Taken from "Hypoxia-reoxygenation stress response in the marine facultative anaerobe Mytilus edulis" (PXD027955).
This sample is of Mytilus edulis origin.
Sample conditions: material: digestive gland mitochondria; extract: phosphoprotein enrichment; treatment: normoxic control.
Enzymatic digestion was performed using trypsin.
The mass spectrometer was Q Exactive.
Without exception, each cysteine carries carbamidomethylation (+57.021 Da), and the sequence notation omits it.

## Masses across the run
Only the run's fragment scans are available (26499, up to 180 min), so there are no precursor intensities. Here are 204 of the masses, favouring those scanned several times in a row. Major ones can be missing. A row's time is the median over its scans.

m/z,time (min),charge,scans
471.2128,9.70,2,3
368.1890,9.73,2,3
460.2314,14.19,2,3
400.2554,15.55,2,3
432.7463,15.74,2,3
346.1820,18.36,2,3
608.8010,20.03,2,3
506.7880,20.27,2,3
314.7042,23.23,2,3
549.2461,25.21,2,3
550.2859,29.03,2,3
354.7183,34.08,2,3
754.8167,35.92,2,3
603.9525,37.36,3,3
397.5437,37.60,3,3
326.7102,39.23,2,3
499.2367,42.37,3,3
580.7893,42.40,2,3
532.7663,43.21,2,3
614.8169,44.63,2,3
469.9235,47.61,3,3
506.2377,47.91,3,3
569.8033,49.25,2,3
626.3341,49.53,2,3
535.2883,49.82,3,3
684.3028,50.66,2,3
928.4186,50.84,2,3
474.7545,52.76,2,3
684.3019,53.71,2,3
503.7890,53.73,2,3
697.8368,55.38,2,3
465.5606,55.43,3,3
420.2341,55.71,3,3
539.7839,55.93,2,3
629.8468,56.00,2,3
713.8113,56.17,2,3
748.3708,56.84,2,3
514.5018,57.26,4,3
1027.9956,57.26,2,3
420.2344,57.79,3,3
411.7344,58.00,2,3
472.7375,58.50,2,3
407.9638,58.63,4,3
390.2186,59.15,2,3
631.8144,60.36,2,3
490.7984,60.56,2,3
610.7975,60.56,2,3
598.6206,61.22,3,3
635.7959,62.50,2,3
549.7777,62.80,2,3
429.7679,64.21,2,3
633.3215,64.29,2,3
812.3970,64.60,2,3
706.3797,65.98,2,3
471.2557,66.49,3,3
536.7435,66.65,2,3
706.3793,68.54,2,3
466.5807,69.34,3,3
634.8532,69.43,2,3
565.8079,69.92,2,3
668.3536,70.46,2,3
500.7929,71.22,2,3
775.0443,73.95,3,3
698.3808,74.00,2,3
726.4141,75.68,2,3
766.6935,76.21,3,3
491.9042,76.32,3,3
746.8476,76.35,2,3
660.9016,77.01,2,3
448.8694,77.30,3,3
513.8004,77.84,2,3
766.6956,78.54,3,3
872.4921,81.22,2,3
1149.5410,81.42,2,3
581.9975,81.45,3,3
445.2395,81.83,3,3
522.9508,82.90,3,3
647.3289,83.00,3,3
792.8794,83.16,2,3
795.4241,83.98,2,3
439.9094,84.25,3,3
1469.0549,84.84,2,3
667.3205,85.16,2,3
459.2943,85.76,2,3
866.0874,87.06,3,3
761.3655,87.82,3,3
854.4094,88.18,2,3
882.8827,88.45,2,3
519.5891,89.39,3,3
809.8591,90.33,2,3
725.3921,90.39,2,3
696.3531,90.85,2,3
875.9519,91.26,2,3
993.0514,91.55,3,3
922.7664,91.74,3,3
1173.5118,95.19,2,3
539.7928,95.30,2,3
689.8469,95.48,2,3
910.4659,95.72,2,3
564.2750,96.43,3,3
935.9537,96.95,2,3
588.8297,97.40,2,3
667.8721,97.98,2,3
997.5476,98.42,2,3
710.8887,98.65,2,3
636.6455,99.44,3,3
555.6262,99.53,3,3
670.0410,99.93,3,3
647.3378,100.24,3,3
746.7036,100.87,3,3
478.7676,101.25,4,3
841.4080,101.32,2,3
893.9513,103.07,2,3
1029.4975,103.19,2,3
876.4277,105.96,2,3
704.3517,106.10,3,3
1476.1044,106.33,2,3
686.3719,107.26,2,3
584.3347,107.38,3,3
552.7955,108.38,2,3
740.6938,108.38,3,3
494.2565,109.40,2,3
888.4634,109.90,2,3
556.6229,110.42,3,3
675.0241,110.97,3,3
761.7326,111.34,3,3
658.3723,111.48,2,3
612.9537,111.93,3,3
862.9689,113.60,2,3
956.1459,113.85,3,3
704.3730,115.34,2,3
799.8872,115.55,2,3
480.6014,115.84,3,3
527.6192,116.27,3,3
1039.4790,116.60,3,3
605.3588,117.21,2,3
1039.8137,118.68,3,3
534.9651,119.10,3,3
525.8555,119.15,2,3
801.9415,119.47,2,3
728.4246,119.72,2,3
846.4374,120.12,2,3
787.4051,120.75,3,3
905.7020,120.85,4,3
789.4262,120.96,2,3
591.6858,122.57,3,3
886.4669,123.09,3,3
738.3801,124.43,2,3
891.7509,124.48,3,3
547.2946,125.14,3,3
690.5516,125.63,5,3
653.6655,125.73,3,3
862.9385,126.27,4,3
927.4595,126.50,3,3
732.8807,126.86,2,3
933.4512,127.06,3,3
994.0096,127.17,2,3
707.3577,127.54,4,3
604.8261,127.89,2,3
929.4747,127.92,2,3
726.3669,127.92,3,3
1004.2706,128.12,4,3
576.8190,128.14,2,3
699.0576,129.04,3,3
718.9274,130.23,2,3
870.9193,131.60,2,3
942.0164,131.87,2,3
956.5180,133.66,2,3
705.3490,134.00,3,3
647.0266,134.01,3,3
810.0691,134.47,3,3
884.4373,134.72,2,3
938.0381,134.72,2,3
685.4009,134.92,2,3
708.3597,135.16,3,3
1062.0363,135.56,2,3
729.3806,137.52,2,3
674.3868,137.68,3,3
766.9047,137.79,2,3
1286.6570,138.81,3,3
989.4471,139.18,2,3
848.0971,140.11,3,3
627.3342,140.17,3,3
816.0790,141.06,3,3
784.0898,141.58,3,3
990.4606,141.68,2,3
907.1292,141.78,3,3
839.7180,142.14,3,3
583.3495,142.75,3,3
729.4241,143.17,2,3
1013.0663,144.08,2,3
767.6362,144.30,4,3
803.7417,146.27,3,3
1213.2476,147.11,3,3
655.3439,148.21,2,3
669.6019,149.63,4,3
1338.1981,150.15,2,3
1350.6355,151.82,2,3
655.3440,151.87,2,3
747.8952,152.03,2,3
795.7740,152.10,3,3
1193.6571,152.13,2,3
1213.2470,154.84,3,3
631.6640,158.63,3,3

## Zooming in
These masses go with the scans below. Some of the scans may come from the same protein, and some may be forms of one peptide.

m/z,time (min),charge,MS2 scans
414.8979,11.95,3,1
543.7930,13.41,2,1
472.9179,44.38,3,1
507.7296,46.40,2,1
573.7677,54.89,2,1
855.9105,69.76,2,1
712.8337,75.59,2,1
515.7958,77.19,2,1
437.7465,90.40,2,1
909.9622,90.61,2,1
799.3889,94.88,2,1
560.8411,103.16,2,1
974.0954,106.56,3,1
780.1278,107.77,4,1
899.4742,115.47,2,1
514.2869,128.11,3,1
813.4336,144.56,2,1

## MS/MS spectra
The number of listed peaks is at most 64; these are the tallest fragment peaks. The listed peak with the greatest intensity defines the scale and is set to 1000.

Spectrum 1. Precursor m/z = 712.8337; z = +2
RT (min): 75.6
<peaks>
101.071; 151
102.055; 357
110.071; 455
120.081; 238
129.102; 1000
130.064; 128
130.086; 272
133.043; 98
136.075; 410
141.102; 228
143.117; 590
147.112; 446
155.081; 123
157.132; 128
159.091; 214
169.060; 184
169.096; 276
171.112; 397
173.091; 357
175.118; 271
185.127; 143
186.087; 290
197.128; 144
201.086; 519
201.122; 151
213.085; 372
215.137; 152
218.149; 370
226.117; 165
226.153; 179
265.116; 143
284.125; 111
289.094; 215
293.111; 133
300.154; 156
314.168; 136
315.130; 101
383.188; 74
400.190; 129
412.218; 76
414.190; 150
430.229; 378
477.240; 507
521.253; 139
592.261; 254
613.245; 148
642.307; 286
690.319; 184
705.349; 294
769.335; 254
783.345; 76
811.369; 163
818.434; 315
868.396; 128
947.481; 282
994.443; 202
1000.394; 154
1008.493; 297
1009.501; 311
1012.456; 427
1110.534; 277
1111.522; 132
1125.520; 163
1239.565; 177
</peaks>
Assignment: GQEYELLDTSNR
Match confidence: very high
Peak assignments: 477.240 -> y4; 136.075 -> imm Y; 102.055 -> imm E; 818.434 -> y7; 705.349 -> y6; 186.087 -> b2; 947.481 -> y8; 1110.534 -> y9; 175.118 -> y1; 592.261 -> y5; 169.060 -> b2-NH3; 1239.565 -> y10; 101.071 -> imm Q; 315.130 -> b3

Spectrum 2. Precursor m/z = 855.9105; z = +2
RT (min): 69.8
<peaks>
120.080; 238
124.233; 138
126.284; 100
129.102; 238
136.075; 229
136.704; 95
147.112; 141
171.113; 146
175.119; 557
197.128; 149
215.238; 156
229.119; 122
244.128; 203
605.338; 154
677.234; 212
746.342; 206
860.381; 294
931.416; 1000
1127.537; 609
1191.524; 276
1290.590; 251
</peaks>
Assignment: LGVSYLM(+15.99)ANQNEEAR
Match confidence: high
Peak assignments: 931.416 -> y8; 1127.537 -> y10-CH4SO; 175.119 -> y1; 860.381 -> y7; 1191.524 -> y10; 136.075 -> imm Y; 746.342 -> y6; 244.128 -> GVS internal; 171.113 -> b2

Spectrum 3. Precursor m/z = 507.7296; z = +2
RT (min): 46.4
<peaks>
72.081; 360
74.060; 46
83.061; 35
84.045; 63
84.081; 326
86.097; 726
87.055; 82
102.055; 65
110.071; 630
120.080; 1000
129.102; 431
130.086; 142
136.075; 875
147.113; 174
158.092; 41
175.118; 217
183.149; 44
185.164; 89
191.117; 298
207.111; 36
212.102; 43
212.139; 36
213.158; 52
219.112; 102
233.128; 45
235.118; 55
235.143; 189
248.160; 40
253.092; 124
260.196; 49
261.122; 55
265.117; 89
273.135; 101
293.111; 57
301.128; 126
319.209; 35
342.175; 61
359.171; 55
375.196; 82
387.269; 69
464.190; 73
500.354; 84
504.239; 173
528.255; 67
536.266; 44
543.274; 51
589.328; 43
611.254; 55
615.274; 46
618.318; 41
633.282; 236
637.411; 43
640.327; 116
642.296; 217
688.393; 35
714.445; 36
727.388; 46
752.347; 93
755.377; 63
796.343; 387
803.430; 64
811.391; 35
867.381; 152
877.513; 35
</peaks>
Assignment: FAYEEAER
Match confidence: very high
Peak assignments: 120.080 -> imm F; 136.075 -> imm Y; 796.343 -> y6; 191.117 -> a2; 633.282 -> y5; 175.118 -> y1; 504.239 -> y4; 867.381 -> y7; 219.112 -> b2; 375.196 -> y3; 102.055 -> imm E; 84.045 -> imm E-H2O; 615.274 -> y5-H2O; 158.092 -> y1-NH3
Likely interfering peptide: HYINNILK, 2+, precursor 507.79. Ions: 147.113 -> y1; 260.196 -> y2; 301.128 -> b2; 528.255 -> b4; 642.296 -> b5; 714.445 -> y6; 755.377 -> b6; 877.513 -> y7

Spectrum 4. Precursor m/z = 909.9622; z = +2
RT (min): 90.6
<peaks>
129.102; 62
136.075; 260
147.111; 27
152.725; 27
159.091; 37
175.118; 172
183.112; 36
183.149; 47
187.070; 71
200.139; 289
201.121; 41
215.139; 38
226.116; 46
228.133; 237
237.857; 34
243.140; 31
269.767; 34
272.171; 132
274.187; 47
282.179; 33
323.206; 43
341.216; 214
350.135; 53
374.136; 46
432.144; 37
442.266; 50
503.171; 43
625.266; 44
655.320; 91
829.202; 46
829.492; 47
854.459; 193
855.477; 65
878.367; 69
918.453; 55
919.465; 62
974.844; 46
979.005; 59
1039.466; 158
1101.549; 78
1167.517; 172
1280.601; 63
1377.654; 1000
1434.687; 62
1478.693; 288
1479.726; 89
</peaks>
Assignment: NLLTPIQYNETEEVR
Match confidence: very high
Peak assignments: 1377.654 -> y11; 200.139 -> a2; 1478.693 -> y12; 136.075 -> imm Y; 228.133 -> b2; 341.216 -> b3; 1167.517 -> y9; 175.118 -> y1; 1039.466 -> y8; 1280.601 -> y10; 442.266 -> b4; 274.187 -> y2; 323.206 -> b3-H2O; 215.139 -> LT internal

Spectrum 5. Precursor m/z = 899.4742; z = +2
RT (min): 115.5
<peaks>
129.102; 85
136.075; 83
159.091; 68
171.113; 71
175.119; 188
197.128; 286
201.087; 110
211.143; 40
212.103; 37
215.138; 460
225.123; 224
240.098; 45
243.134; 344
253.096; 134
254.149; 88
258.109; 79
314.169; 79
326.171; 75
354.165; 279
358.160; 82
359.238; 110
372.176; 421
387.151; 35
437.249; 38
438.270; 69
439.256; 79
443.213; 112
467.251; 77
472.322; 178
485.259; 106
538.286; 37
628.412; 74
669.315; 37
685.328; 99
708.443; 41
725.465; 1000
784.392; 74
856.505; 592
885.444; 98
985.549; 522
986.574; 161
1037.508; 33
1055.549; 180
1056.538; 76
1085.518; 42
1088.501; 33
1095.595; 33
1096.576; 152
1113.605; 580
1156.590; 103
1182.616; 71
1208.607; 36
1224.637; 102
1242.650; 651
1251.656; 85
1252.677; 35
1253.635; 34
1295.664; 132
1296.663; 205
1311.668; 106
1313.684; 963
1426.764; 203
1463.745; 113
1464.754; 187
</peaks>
Assignment: EIEIAEQEMPGVIALR
Match confidence: very high
Peak assignments: 725.465 -> y7; 1313.684 -> y12; 1242.650 -> y11; 856.505 -> y8; 1113.605 -> y10; 985.549 -> y9; 215.138 -> a2; 372.176 -> b3; 243.134 -> b2; 354.165 -> b3-H2O; 225.123 -> b2-H2O; 1296.663 -> y12-NH3; 1426.764 -> y13; 175.119 -> y1; 472.322 -> y4; 1096.576 -> y10-NH3; 1295.664 -> y12-H2O; 443.213 -> EIAE internal; 201.087 -> AE internal; 359.238 -> y3; 485.259 -> b4; 1224.637 -> y11-H2O; 254.149 -> PGV internal; 258.109 -> EQ internal; 314.169 -> EIA internal; 467.251 -> b4-H2O; 628.412 -> y6; 438.270 -> PGVIA internal; 240.098 -> EQ-H2O internal; 708.443 -> y7-NH3; 538.286 -> b5-H2O; 387.151 -> EQE internal; 1095.595 -> y10-H2O

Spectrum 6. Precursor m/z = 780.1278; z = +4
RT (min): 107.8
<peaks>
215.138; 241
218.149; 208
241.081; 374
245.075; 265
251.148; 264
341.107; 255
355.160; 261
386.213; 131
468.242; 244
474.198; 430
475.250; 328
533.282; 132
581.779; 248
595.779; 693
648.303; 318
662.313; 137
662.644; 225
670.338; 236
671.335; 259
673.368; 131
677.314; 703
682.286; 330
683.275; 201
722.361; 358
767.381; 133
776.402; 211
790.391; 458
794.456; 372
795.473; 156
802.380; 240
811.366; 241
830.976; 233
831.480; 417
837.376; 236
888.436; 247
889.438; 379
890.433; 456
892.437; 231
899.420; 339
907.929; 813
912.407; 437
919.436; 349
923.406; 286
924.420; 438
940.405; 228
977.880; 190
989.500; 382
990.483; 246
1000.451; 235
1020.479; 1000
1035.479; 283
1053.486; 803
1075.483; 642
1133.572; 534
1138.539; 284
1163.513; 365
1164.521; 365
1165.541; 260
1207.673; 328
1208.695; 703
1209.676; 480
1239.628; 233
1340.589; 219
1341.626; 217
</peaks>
Assignment: KM(+15.99)DEYVASLHLPNFDAHLTELSDEQAK
Match confidence: very high
Peak assignments: 1020.479 -> y9; 907.929 -> y16^2; 1053.486 -> b9; 677.314 -> y6; 595.779 -> b10^2; 1133.572 -> y10; 790.391 -> y7; 924.420 -> b16^2; 912.407 -> a8; 474.198 -> PNFD internal; 919.436 -> y8; 899.420 -> y16-NH3^2; 475.250 -> y4; 1035.479 -> b9-H2O; 671.335 -> y12^2; 802.380 -> y14^2; 1239.628 -> b11-CH4SO; 940.405 -> b8; 662.644 -> b17^3 iso1; 218.149 -> y2; 683.275 -> b5; 662.313 -> b17^3

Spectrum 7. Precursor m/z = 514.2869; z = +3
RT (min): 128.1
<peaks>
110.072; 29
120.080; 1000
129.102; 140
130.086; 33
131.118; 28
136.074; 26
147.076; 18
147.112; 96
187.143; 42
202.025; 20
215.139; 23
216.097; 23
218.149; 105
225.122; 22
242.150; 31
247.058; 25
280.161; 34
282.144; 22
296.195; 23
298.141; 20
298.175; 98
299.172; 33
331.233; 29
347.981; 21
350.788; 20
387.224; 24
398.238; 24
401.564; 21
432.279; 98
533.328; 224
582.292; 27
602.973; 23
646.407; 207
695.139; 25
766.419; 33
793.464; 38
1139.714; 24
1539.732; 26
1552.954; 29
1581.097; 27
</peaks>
Assignment: not identified

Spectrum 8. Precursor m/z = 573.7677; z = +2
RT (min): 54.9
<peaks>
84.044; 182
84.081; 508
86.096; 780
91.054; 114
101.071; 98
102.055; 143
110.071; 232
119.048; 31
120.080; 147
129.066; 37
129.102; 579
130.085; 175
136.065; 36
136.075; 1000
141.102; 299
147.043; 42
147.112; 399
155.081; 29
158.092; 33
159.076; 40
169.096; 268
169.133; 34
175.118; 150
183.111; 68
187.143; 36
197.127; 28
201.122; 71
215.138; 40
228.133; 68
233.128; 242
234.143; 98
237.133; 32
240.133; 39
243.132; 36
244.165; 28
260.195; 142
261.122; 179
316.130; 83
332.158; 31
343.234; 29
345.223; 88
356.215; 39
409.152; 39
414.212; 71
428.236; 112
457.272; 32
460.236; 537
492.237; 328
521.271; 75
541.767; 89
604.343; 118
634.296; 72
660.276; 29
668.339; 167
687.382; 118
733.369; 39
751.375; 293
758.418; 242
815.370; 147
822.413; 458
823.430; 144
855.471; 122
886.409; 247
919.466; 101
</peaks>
Assignment: YPAM(+15.99)FNM(+15.99)IK
Match confidence: very high
Peak assignments: 136.075 -> imm Y; 86.096 -> imm L/I; 129.102 -> y1-H2O; 460.236 -> y8-CH4SO^2; 84.081 -> imm K-NH3; 822.413 -> y7-CH4SO; 147.112 -> y1; 492.237 -> y8^2; 751.375 -> y6-CH4SO; 886.409 -> y7; 233.128 -> a2; 261.122 -> b2; 130.085 -> y1-NH3; 668.339 -> y5; 815.370 -> y6; 120.080 -> imm F; 260.195 -> y2; 604.343 -> y5-CH4SO; 919.466 -> y8-CH4SO; 541.767 -> prec-CH4SO^2; 316.130 -> PAM(+15.99) internal; 521.271 -> y4; 409.152 -> M(+15.99)FN internal; 457.272 -> y4-CH4SO; 332.158 -> b3; 343.234 -> y3-CH4SO

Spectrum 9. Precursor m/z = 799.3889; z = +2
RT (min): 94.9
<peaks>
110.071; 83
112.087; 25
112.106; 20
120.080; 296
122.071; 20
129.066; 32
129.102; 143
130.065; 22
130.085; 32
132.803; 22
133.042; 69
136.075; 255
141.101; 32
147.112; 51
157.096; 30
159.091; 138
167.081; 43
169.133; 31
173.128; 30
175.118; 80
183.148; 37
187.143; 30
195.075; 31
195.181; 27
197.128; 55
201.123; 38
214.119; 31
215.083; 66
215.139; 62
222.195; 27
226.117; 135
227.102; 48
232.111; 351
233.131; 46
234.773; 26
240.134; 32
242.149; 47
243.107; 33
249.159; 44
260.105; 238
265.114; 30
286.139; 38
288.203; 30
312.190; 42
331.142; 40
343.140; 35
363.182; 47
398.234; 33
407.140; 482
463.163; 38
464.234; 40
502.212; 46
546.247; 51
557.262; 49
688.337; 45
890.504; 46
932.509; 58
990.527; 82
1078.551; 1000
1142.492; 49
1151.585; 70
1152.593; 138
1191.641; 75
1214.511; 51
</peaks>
Assignment: CVM(+15.99)IPSSGEVFSIR
Match confidence: high
Peak assignments: 1078.551 -> y10; 407.140 -> b3; 232.111 -> a2; 120.080 -> imm F; 260.105 -> b2; 175.118 -> y1; 1191.641 -> y11; 133.042 -> a1; 502.212 -> b4-H2O; 286.139 -> GEV internal; 201.123 -> SI internal; 343.140 -> b3-CH4SO; 173.128 -> SI-CO internal; 288.203 -> y2; 112.087 -> imm R-NH3

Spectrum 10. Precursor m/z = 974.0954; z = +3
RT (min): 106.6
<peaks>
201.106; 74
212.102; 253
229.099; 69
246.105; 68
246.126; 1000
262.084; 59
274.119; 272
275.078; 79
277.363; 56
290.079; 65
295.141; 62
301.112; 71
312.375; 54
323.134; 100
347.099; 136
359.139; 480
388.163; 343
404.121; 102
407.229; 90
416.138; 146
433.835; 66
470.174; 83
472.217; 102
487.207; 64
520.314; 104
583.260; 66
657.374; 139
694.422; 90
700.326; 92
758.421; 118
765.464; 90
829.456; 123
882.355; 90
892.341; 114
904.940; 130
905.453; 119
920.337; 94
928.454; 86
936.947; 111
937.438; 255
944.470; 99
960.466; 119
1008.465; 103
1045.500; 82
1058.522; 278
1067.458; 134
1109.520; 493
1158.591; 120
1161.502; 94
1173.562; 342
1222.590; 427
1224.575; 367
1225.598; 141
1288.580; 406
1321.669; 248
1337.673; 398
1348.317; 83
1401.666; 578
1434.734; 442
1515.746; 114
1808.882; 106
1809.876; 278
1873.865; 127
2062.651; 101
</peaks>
Assignment: CINCEGWQPNM(+15.99)ILDDGGDATHLM(+15.99)LK
Match confidence: very high
Peak assignments: 246.126 -> a2; 1401.666 -> y13; 359.139 -> PNM(+15.99) internal; 1288.580 -> y12; 1337.673 -> y13-CH4SO; 1224.575 -> y12-CH4SO; 388.163 -> b3; 1173.562 -> y11; 1058.522 -> y10; 274.119 -> b2; 657.374 -> y5; 347.099 -> CEG internal; 904.940 -> y17-CH4SO^2; 829.456 -> y7; 758.421 -> y6; 892.341 -> a7; 936.947 -> y17^2; 1808.882 -> y17-CH4SO; 520.314 -> y4; 472.217 -> PNM(+15.99)I internal; 404.121 -> NCE internal; 944.470 -> y8; 920.337 -> b7; 700.326 -> PNM(+15.99)ILD internal; 407.229 -> y3; 765.464 -> y7-CH4SO; 694.422 -> y6-CH4SO; 301.112 -> GGDA internal

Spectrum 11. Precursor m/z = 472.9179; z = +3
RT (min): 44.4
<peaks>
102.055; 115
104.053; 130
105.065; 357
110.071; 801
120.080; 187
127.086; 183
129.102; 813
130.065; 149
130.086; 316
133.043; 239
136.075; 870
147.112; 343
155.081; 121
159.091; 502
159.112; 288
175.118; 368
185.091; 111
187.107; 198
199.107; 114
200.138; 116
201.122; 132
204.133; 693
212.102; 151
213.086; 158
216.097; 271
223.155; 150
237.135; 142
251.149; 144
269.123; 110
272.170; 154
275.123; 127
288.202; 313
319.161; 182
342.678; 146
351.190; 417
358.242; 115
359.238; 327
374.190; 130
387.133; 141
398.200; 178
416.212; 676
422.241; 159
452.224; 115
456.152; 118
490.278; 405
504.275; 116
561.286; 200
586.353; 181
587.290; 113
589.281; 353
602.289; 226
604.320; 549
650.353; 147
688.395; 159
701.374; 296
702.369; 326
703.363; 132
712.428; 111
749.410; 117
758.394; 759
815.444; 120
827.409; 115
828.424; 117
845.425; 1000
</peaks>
Assignment: SQVHHIIWPDGK
Match confidence: very high
Peak assignments: 129.102 -> y1-H2O; 110.071 -> imm H; 204.133 -> y2; 416.212 -> y4; 159.091 -> imm W; 589.281 -> b5; 147.112 -> y1; 702.369 -> b6; 130.086 -> y1-NH3; 216.097 -> b2; 602.289 -> y5; 561.286 -> a5; 187.107 -> y2-NH3; 319.161 -> y3; 398.200 -> y4-H2O; 342.678 -> b6-H2O^2; 374.190 -> VHH internal; 815.444 -> b7; 452.224 -> b4

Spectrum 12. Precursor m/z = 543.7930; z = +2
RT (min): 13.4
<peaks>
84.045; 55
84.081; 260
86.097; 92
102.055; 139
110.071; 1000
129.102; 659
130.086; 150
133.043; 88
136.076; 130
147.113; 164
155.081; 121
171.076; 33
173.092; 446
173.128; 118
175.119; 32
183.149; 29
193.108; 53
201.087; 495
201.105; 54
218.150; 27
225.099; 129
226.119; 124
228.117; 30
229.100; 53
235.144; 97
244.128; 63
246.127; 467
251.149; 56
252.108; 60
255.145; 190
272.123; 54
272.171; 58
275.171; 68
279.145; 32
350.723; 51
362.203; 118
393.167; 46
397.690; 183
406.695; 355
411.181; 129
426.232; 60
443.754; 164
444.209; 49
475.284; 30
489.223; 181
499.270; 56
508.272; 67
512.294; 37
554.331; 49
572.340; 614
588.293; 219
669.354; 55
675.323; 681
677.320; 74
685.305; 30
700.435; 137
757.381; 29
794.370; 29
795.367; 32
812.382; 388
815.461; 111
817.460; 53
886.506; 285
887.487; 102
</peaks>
Assignment: AEADKPLSGAK
Match confidence: very high
Peak assignments: 129.102 -> y1-H2O; 572.340 -> y6; 201.087 -> b2; 173.092 -> a2; 886.506 -> y9; 84.081 -> imm K-NH3; 147.113 -> y1; 443.754 -> y9^2; 130.086 -> y1-NH3; 102.055 -> imm E; 700.435 -> y7; 362.203 -> y4; 815.461 -> y8; 86.097 -> imm L/I; 275.171 -> y3; 508.272 -> y10^2; 244.128 -> a3; 426.232 -> PLSGA internal; 499.270 -> y10-H2O^2; 84.045 -> imm E-H2O; 272.123 -> b3; 350.723 -> y7^2; 444.209 -> EADK internal; 554.331 -> y6-H2O; 475.284 -> y5; 218.150 -> y2

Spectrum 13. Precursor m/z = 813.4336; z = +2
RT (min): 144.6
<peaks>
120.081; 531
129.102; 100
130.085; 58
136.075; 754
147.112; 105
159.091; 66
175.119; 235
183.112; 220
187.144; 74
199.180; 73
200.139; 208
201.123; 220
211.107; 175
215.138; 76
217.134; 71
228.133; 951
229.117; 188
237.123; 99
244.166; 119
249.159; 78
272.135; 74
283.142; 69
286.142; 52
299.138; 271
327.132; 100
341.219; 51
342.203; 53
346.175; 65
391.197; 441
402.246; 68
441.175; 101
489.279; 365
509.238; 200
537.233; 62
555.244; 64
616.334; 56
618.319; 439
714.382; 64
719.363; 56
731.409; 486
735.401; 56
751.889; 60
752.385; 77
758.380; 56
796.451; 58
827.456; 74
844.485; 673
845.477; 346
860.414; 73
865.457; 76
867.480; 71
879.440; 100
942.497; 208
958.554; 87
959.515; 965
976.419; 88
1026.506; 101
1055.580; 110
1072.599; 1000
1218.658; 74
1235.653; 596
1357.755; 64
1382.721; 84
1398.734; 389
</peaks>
Assignment: LNYYLDLLESLRN
Match confidence: very high
Peak assignments: 1072.599 -> y9; 959.515 -> y8; 228.133 -> b2; 136.075 -> imm Y; 844.485 -> y7; 1235.653 -> y10; 731.409 -> y6; 391.197 -> b3; 618.319 -> y5; 1398.734 -> y11; 489.279 -> y4; 299.138 -> YY-CO internal; 183.112 -> SL-H2O internal; 201.123 -> SL internal; 200.139 -> a2; 942.497 -> y8-NH3; 229.117 -> LD internal; 211.107 -> b2-NH3; 1055.580 -> y9-NH3; 441.175 -> NYY internal; 327.132 -> YY internal; 272.135 -> y2-NH3; 827.456 -> y7-NH3; 402.246 -> y3; 555.244 -> YYLD internal; 714.382 -> y6-NH3; 537.233 -> b4-NH3; 342.203 -> LDL internal

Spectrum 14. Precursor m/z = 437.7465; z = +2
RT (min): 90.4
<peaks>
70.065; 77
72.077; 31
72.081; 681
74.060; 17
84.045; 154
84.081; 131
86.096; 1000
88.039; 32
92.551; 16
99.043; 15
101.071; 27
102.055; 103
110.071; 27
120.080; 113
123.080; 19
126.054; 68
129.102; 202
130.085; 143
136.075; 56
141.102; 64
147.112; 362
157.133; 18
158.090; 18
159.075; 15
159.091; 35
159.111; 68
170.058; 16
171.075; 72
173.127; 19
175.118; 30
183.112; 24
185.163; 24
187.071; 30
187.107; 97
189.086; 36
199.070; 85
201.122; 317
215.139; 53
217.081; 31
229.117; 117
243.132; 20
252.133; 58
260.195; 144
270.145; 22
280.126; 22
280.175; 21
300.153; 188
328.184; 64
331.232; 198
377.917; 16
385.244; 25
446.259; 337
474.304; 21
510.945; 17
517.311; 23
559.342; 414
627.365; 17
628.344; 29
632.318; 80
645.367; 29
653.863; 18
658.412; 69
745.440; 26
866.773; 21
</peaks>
Assignment: ESVLDALK
Match confidence: very high
Peak assignments: 86.096 -> imm L/I; 72.081 -> imm V; 559.342 -> y5; 147.112 -> y1; 446.259 -> y4; 201.122 -> LD-CO internal; 129.102 -> y1-H2O; 331.232 -> y3; 300.153 -> LDA internal; 84.045 -> imm E-H2O; 260.195 -> y2; 130.085 -> y1-NH3; 84.081 -> imm K-NH3; 229.117 -> LD internal; 102.055 -> a1; 187.107 -> SV internal; 199.070 -> b2-H2O; 658.412 -> y6; 159.111 -> SV-CO internal; 328.184 -> VLD internal; 189.086 -> a2; 88.039 -> imm D; 217.081 -> b2; 187.071 -> DA internal; 745.440 -> y7; 280.175 -> y5^2; 159.075 -> DA-CO internal

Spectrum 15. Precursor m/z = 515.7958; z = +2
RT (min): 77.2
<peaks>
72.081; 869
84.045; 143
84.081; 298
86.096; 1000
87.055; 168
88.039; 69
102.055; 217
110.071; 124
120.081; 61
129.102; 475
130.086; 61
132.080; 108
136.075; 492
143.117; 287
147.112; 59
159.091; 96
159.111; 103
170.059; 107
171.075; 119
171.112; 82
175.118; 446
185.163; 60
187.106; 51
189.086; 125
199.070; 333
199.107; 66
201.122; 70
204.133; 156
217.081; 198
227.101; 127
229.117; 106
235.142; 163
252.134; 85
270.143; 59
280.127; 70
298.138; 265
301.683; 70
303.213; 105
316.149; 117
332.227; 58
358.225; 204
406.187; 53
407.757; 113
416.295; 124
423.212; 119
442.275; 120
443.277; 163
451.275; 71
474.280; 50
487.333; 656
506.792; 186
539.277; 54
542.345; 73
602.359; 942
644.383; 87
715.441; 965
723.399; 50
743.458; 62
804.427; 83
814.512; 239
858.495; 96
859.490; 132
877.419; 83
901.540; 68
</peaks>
Relative to scan 14, this peptide measures about 156.10 Da heavier. Recurring here: that scan's b2. Moved by the same mass: that scan's y1 to 303.213 (y2 here), y2 to 416.295 (y3 here), y3 to 487.333 (y4 here), y4 to 602.359 (y5 here), y5 to 715.441 (y6 here).
Assignment: ESVLDALKR
Match confidence: very high
Peak assignments: 86.096 -> imm L/I; 715.441 -> y6; 602.359 -> y5; 72.081 -> imm V; 487.333 -> y4; 175.118 -> y1; 199.070 -> b2-H2O; 84.081 -> imm K-NH3; 298.138 -> b3-H2O; 814.512 -> y7; 102.055 -> a1; 358.225 -> y6^2; 217.081 -> b2; 506.792 -> prec-H2O^2; 84.045 -> imm E-H2O; 189.086 -> a2; 416.295 -> y3; 316.149 -> b3; 407.757 -> y7^2; 229.117 -> LD internal; 303.213 -> y2; 159.111 -> SV-CO internal; 451.275 -> y8^2; 301.683 -> y5^2; 201.122 -> LD-CO internal; 88.039 -> imm D; 901.540 -> y8; 187.106 -> SV internal

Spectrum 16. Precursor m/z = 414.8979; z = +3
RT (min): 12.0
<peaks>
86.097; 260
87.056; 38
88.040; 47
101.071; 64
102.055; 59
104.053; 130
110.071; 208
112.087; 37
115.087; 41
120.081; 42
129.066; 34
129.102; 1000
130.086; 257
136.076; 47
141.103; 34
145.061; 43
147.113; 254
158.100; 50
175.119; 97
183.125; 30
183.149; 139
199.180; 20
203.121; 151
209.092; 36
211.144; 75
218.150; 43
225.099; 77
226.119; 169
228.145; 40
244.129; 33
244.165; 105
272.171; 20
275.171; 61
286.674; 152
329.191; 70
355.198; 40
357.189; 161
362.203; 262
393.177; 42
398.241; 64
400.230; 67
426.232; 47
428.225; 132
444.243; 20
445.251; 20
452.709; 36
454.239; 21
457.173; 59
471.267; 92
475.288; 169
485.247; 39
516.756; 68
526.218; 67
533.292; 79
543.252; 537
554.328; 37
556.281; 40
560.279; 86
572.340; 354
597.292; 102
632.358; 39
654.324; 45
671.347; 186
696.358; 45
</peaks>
Against scan 12, the neutral mass is about 156.10 Da heavier. The peaks in common include that scan's y1, y2, y3, y4, y5 and y6. Shifted by that mass: scan 12's b2 to 357.189 (b3 here), b3 to 428.225 (b4 here).
Assignment: RAEADKPLSGAK
Match confidence: very high
Peak assignments: 129.102 -> y1-H2O; 543.252 -> b5; 572.340 -> y6; 362.203 -> y4; 86.097 -> imm L/I; 130.086 -> y1-NH3; 147.113 -> y1; 671.347 -> b6; 475.288 -> y5; 357.189 -> b3; 286.674 -> y6^2; 183.149 -> PL-CO internal; 428.225 -> b4; 211.144 -> PL internal; 329.191 -> a3; 400.230 -> a4; 101.071 -> GA-CO internal; 275.171 -> y3; 102.055 -> imm E; 88.040 -> imm D; 426.232 -> PLSGA internal; 654.324 -> b6-NH3; 218.150 -> y2; 145.061 -> SG internal; 355.198 -> PLSG internal; 228.145 -> b2; 112.087 -> imm R-NH3; 554.328 -> y6-H2O; 129.066 -> GA internal; 244.129 -> DK internal

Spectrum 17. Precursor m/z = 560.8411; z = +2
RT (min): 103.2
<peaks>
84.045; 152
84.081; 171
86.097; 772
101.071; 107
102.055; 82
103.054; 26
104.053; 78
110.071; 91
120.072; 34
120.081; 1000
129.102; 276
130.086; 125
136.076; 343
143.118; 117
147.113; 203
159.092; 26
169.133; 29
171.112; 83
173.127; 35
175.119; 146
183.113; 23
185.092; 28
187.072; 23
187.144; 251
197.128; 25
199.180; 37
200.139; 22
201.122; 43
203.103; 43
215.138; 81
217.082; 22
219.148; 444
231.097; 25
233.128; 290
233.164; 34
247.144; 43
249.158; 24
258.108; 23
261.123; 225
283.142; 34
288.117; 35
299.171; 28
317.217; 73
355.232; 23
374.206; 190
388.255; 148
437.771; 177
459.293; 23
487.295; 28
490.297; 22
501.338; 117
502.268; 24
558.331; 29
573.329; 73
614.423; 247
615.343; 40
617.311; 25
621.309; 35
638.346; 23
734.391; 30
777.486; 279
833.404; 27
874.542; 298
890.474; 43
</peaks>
Assignment: FVPYLIAGIK
Match confidence: very high
Peak assignments: 120.081 -> imm F; 86.097 -> imm L/I; 219.148 -> a2; 136.076 -> imm Y; 874.542 -> y8; 233.128 -> PY-CO internal; 777.486 -> y7; 129.102 -> y1-H2O; 614.423 -> y6; 261.123 -> PY internal; 147.113 -> y1; 374.206 -> PYL internal; 437.771 -> y8^2; 84.081 -> imm K-NH3; 388.255 -> y4; 130.086 -> y1-NH3; 501.338 -> y5; 143.118 -> GI-CO internal; 171.112 -> GI internal; 317.217 -> y3; 247.144 -> b2; 169.133 -> VP-CO internal; 558.331 -> PYLIA internal; 487.295 -> PYLI internal; 197.128 -> VP internal; 355.232 -> LIAG internal

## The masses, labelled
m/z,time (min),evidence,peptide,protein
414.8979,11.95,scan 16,RAEADKPLSGAK,Adenosylhomocysteinase (A0A8S3SIQ8)
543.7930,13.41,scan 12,AEADKPLSGAK,Adenosylhomocysteinase (A0A8S3SIQ8)
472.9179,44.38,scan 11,SQVHHIIWPDGK,Adenosylhomocysteinase (A0A8S3SIQ8)
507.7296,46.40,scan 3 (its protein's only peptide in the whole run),FAYEEAER,Uncharacterized protein (A0A8S3PNA5) (rests on one peptide)
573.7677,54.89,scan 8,YPAM(+15.99)FNM(+15.99)IK,Adenosylhomocysteinase (A0A8S3SIQ8)
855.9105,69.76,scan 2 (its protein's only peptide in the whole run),LGVSYLM(+15.99)ANQNEEAR,ASPH (A0A8S3U8U7) (rests on one peptide)
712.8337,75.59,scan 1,GQEYELLDTSNR,DST (A0A8S3QHD7)
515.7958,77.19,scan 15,ESVLDALKR,Adenosylhomocysteinase (A0A8S3SIQ8)
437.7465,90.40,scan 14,ESVLDALK,Adenosylhomocysteinase (A0A8S3SIQ8)
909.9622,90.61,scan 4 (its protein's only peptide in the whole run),NLLTPIQYNETEEVR,NFKBIA (A0A8S3TPI3) (rests on one peptide)
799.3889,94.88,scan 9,CVM(+15.99)IPSSGEVFSIR,DST (A0A8S3QHD7)
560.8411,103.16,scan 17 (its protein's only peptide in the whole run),FVPYLIAGIK,Inosine-5'-monophosphate dehydrogenase (A0A8S3QF96) (rests on one peptide)
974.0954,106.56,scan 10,CINCEGWQPNM(+15.99)ILDDGGDATHLM(+15.99)LK,Adenosylhomocysteinase (A0A8S3SIQ8)
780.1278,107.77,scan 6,KM(+15.99)DEYVASLHLPNFDAHLTELSDEQAK,Adenosylhomocysteinase (A0A8S3SIQ8)
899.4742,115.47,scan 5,EIEIAEQEMPGVIALR,Adenosylhomocysteinase (A0A8S3SIQ8)
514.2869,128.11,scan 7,not assigned,-
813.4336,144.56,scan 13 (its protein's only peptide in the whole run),LNYYLDLLESLRN,GPAT/DHAPAT C-terminal domain-containing protein (A0A8S3U0F5) (rests on one peptide)

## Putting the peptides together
- Scans 1 and 9: 2 peptides of DST (MEDL_9185, A0A8S3QHD7). These scans cover residues 794-805 and 1732-1745 of its 2790 residues.
- Scans 5, 6, 8, 10, 11, 12, 14, 15 and 16: 9 peptides of Adenosylhomocysteinase (MEDL_33591, A0A8S3SIQ8). These scans cover residues 42-57, 59-70, 138-162, 164-172, 218-226, 344-355 and 410-436 of its 453 residues.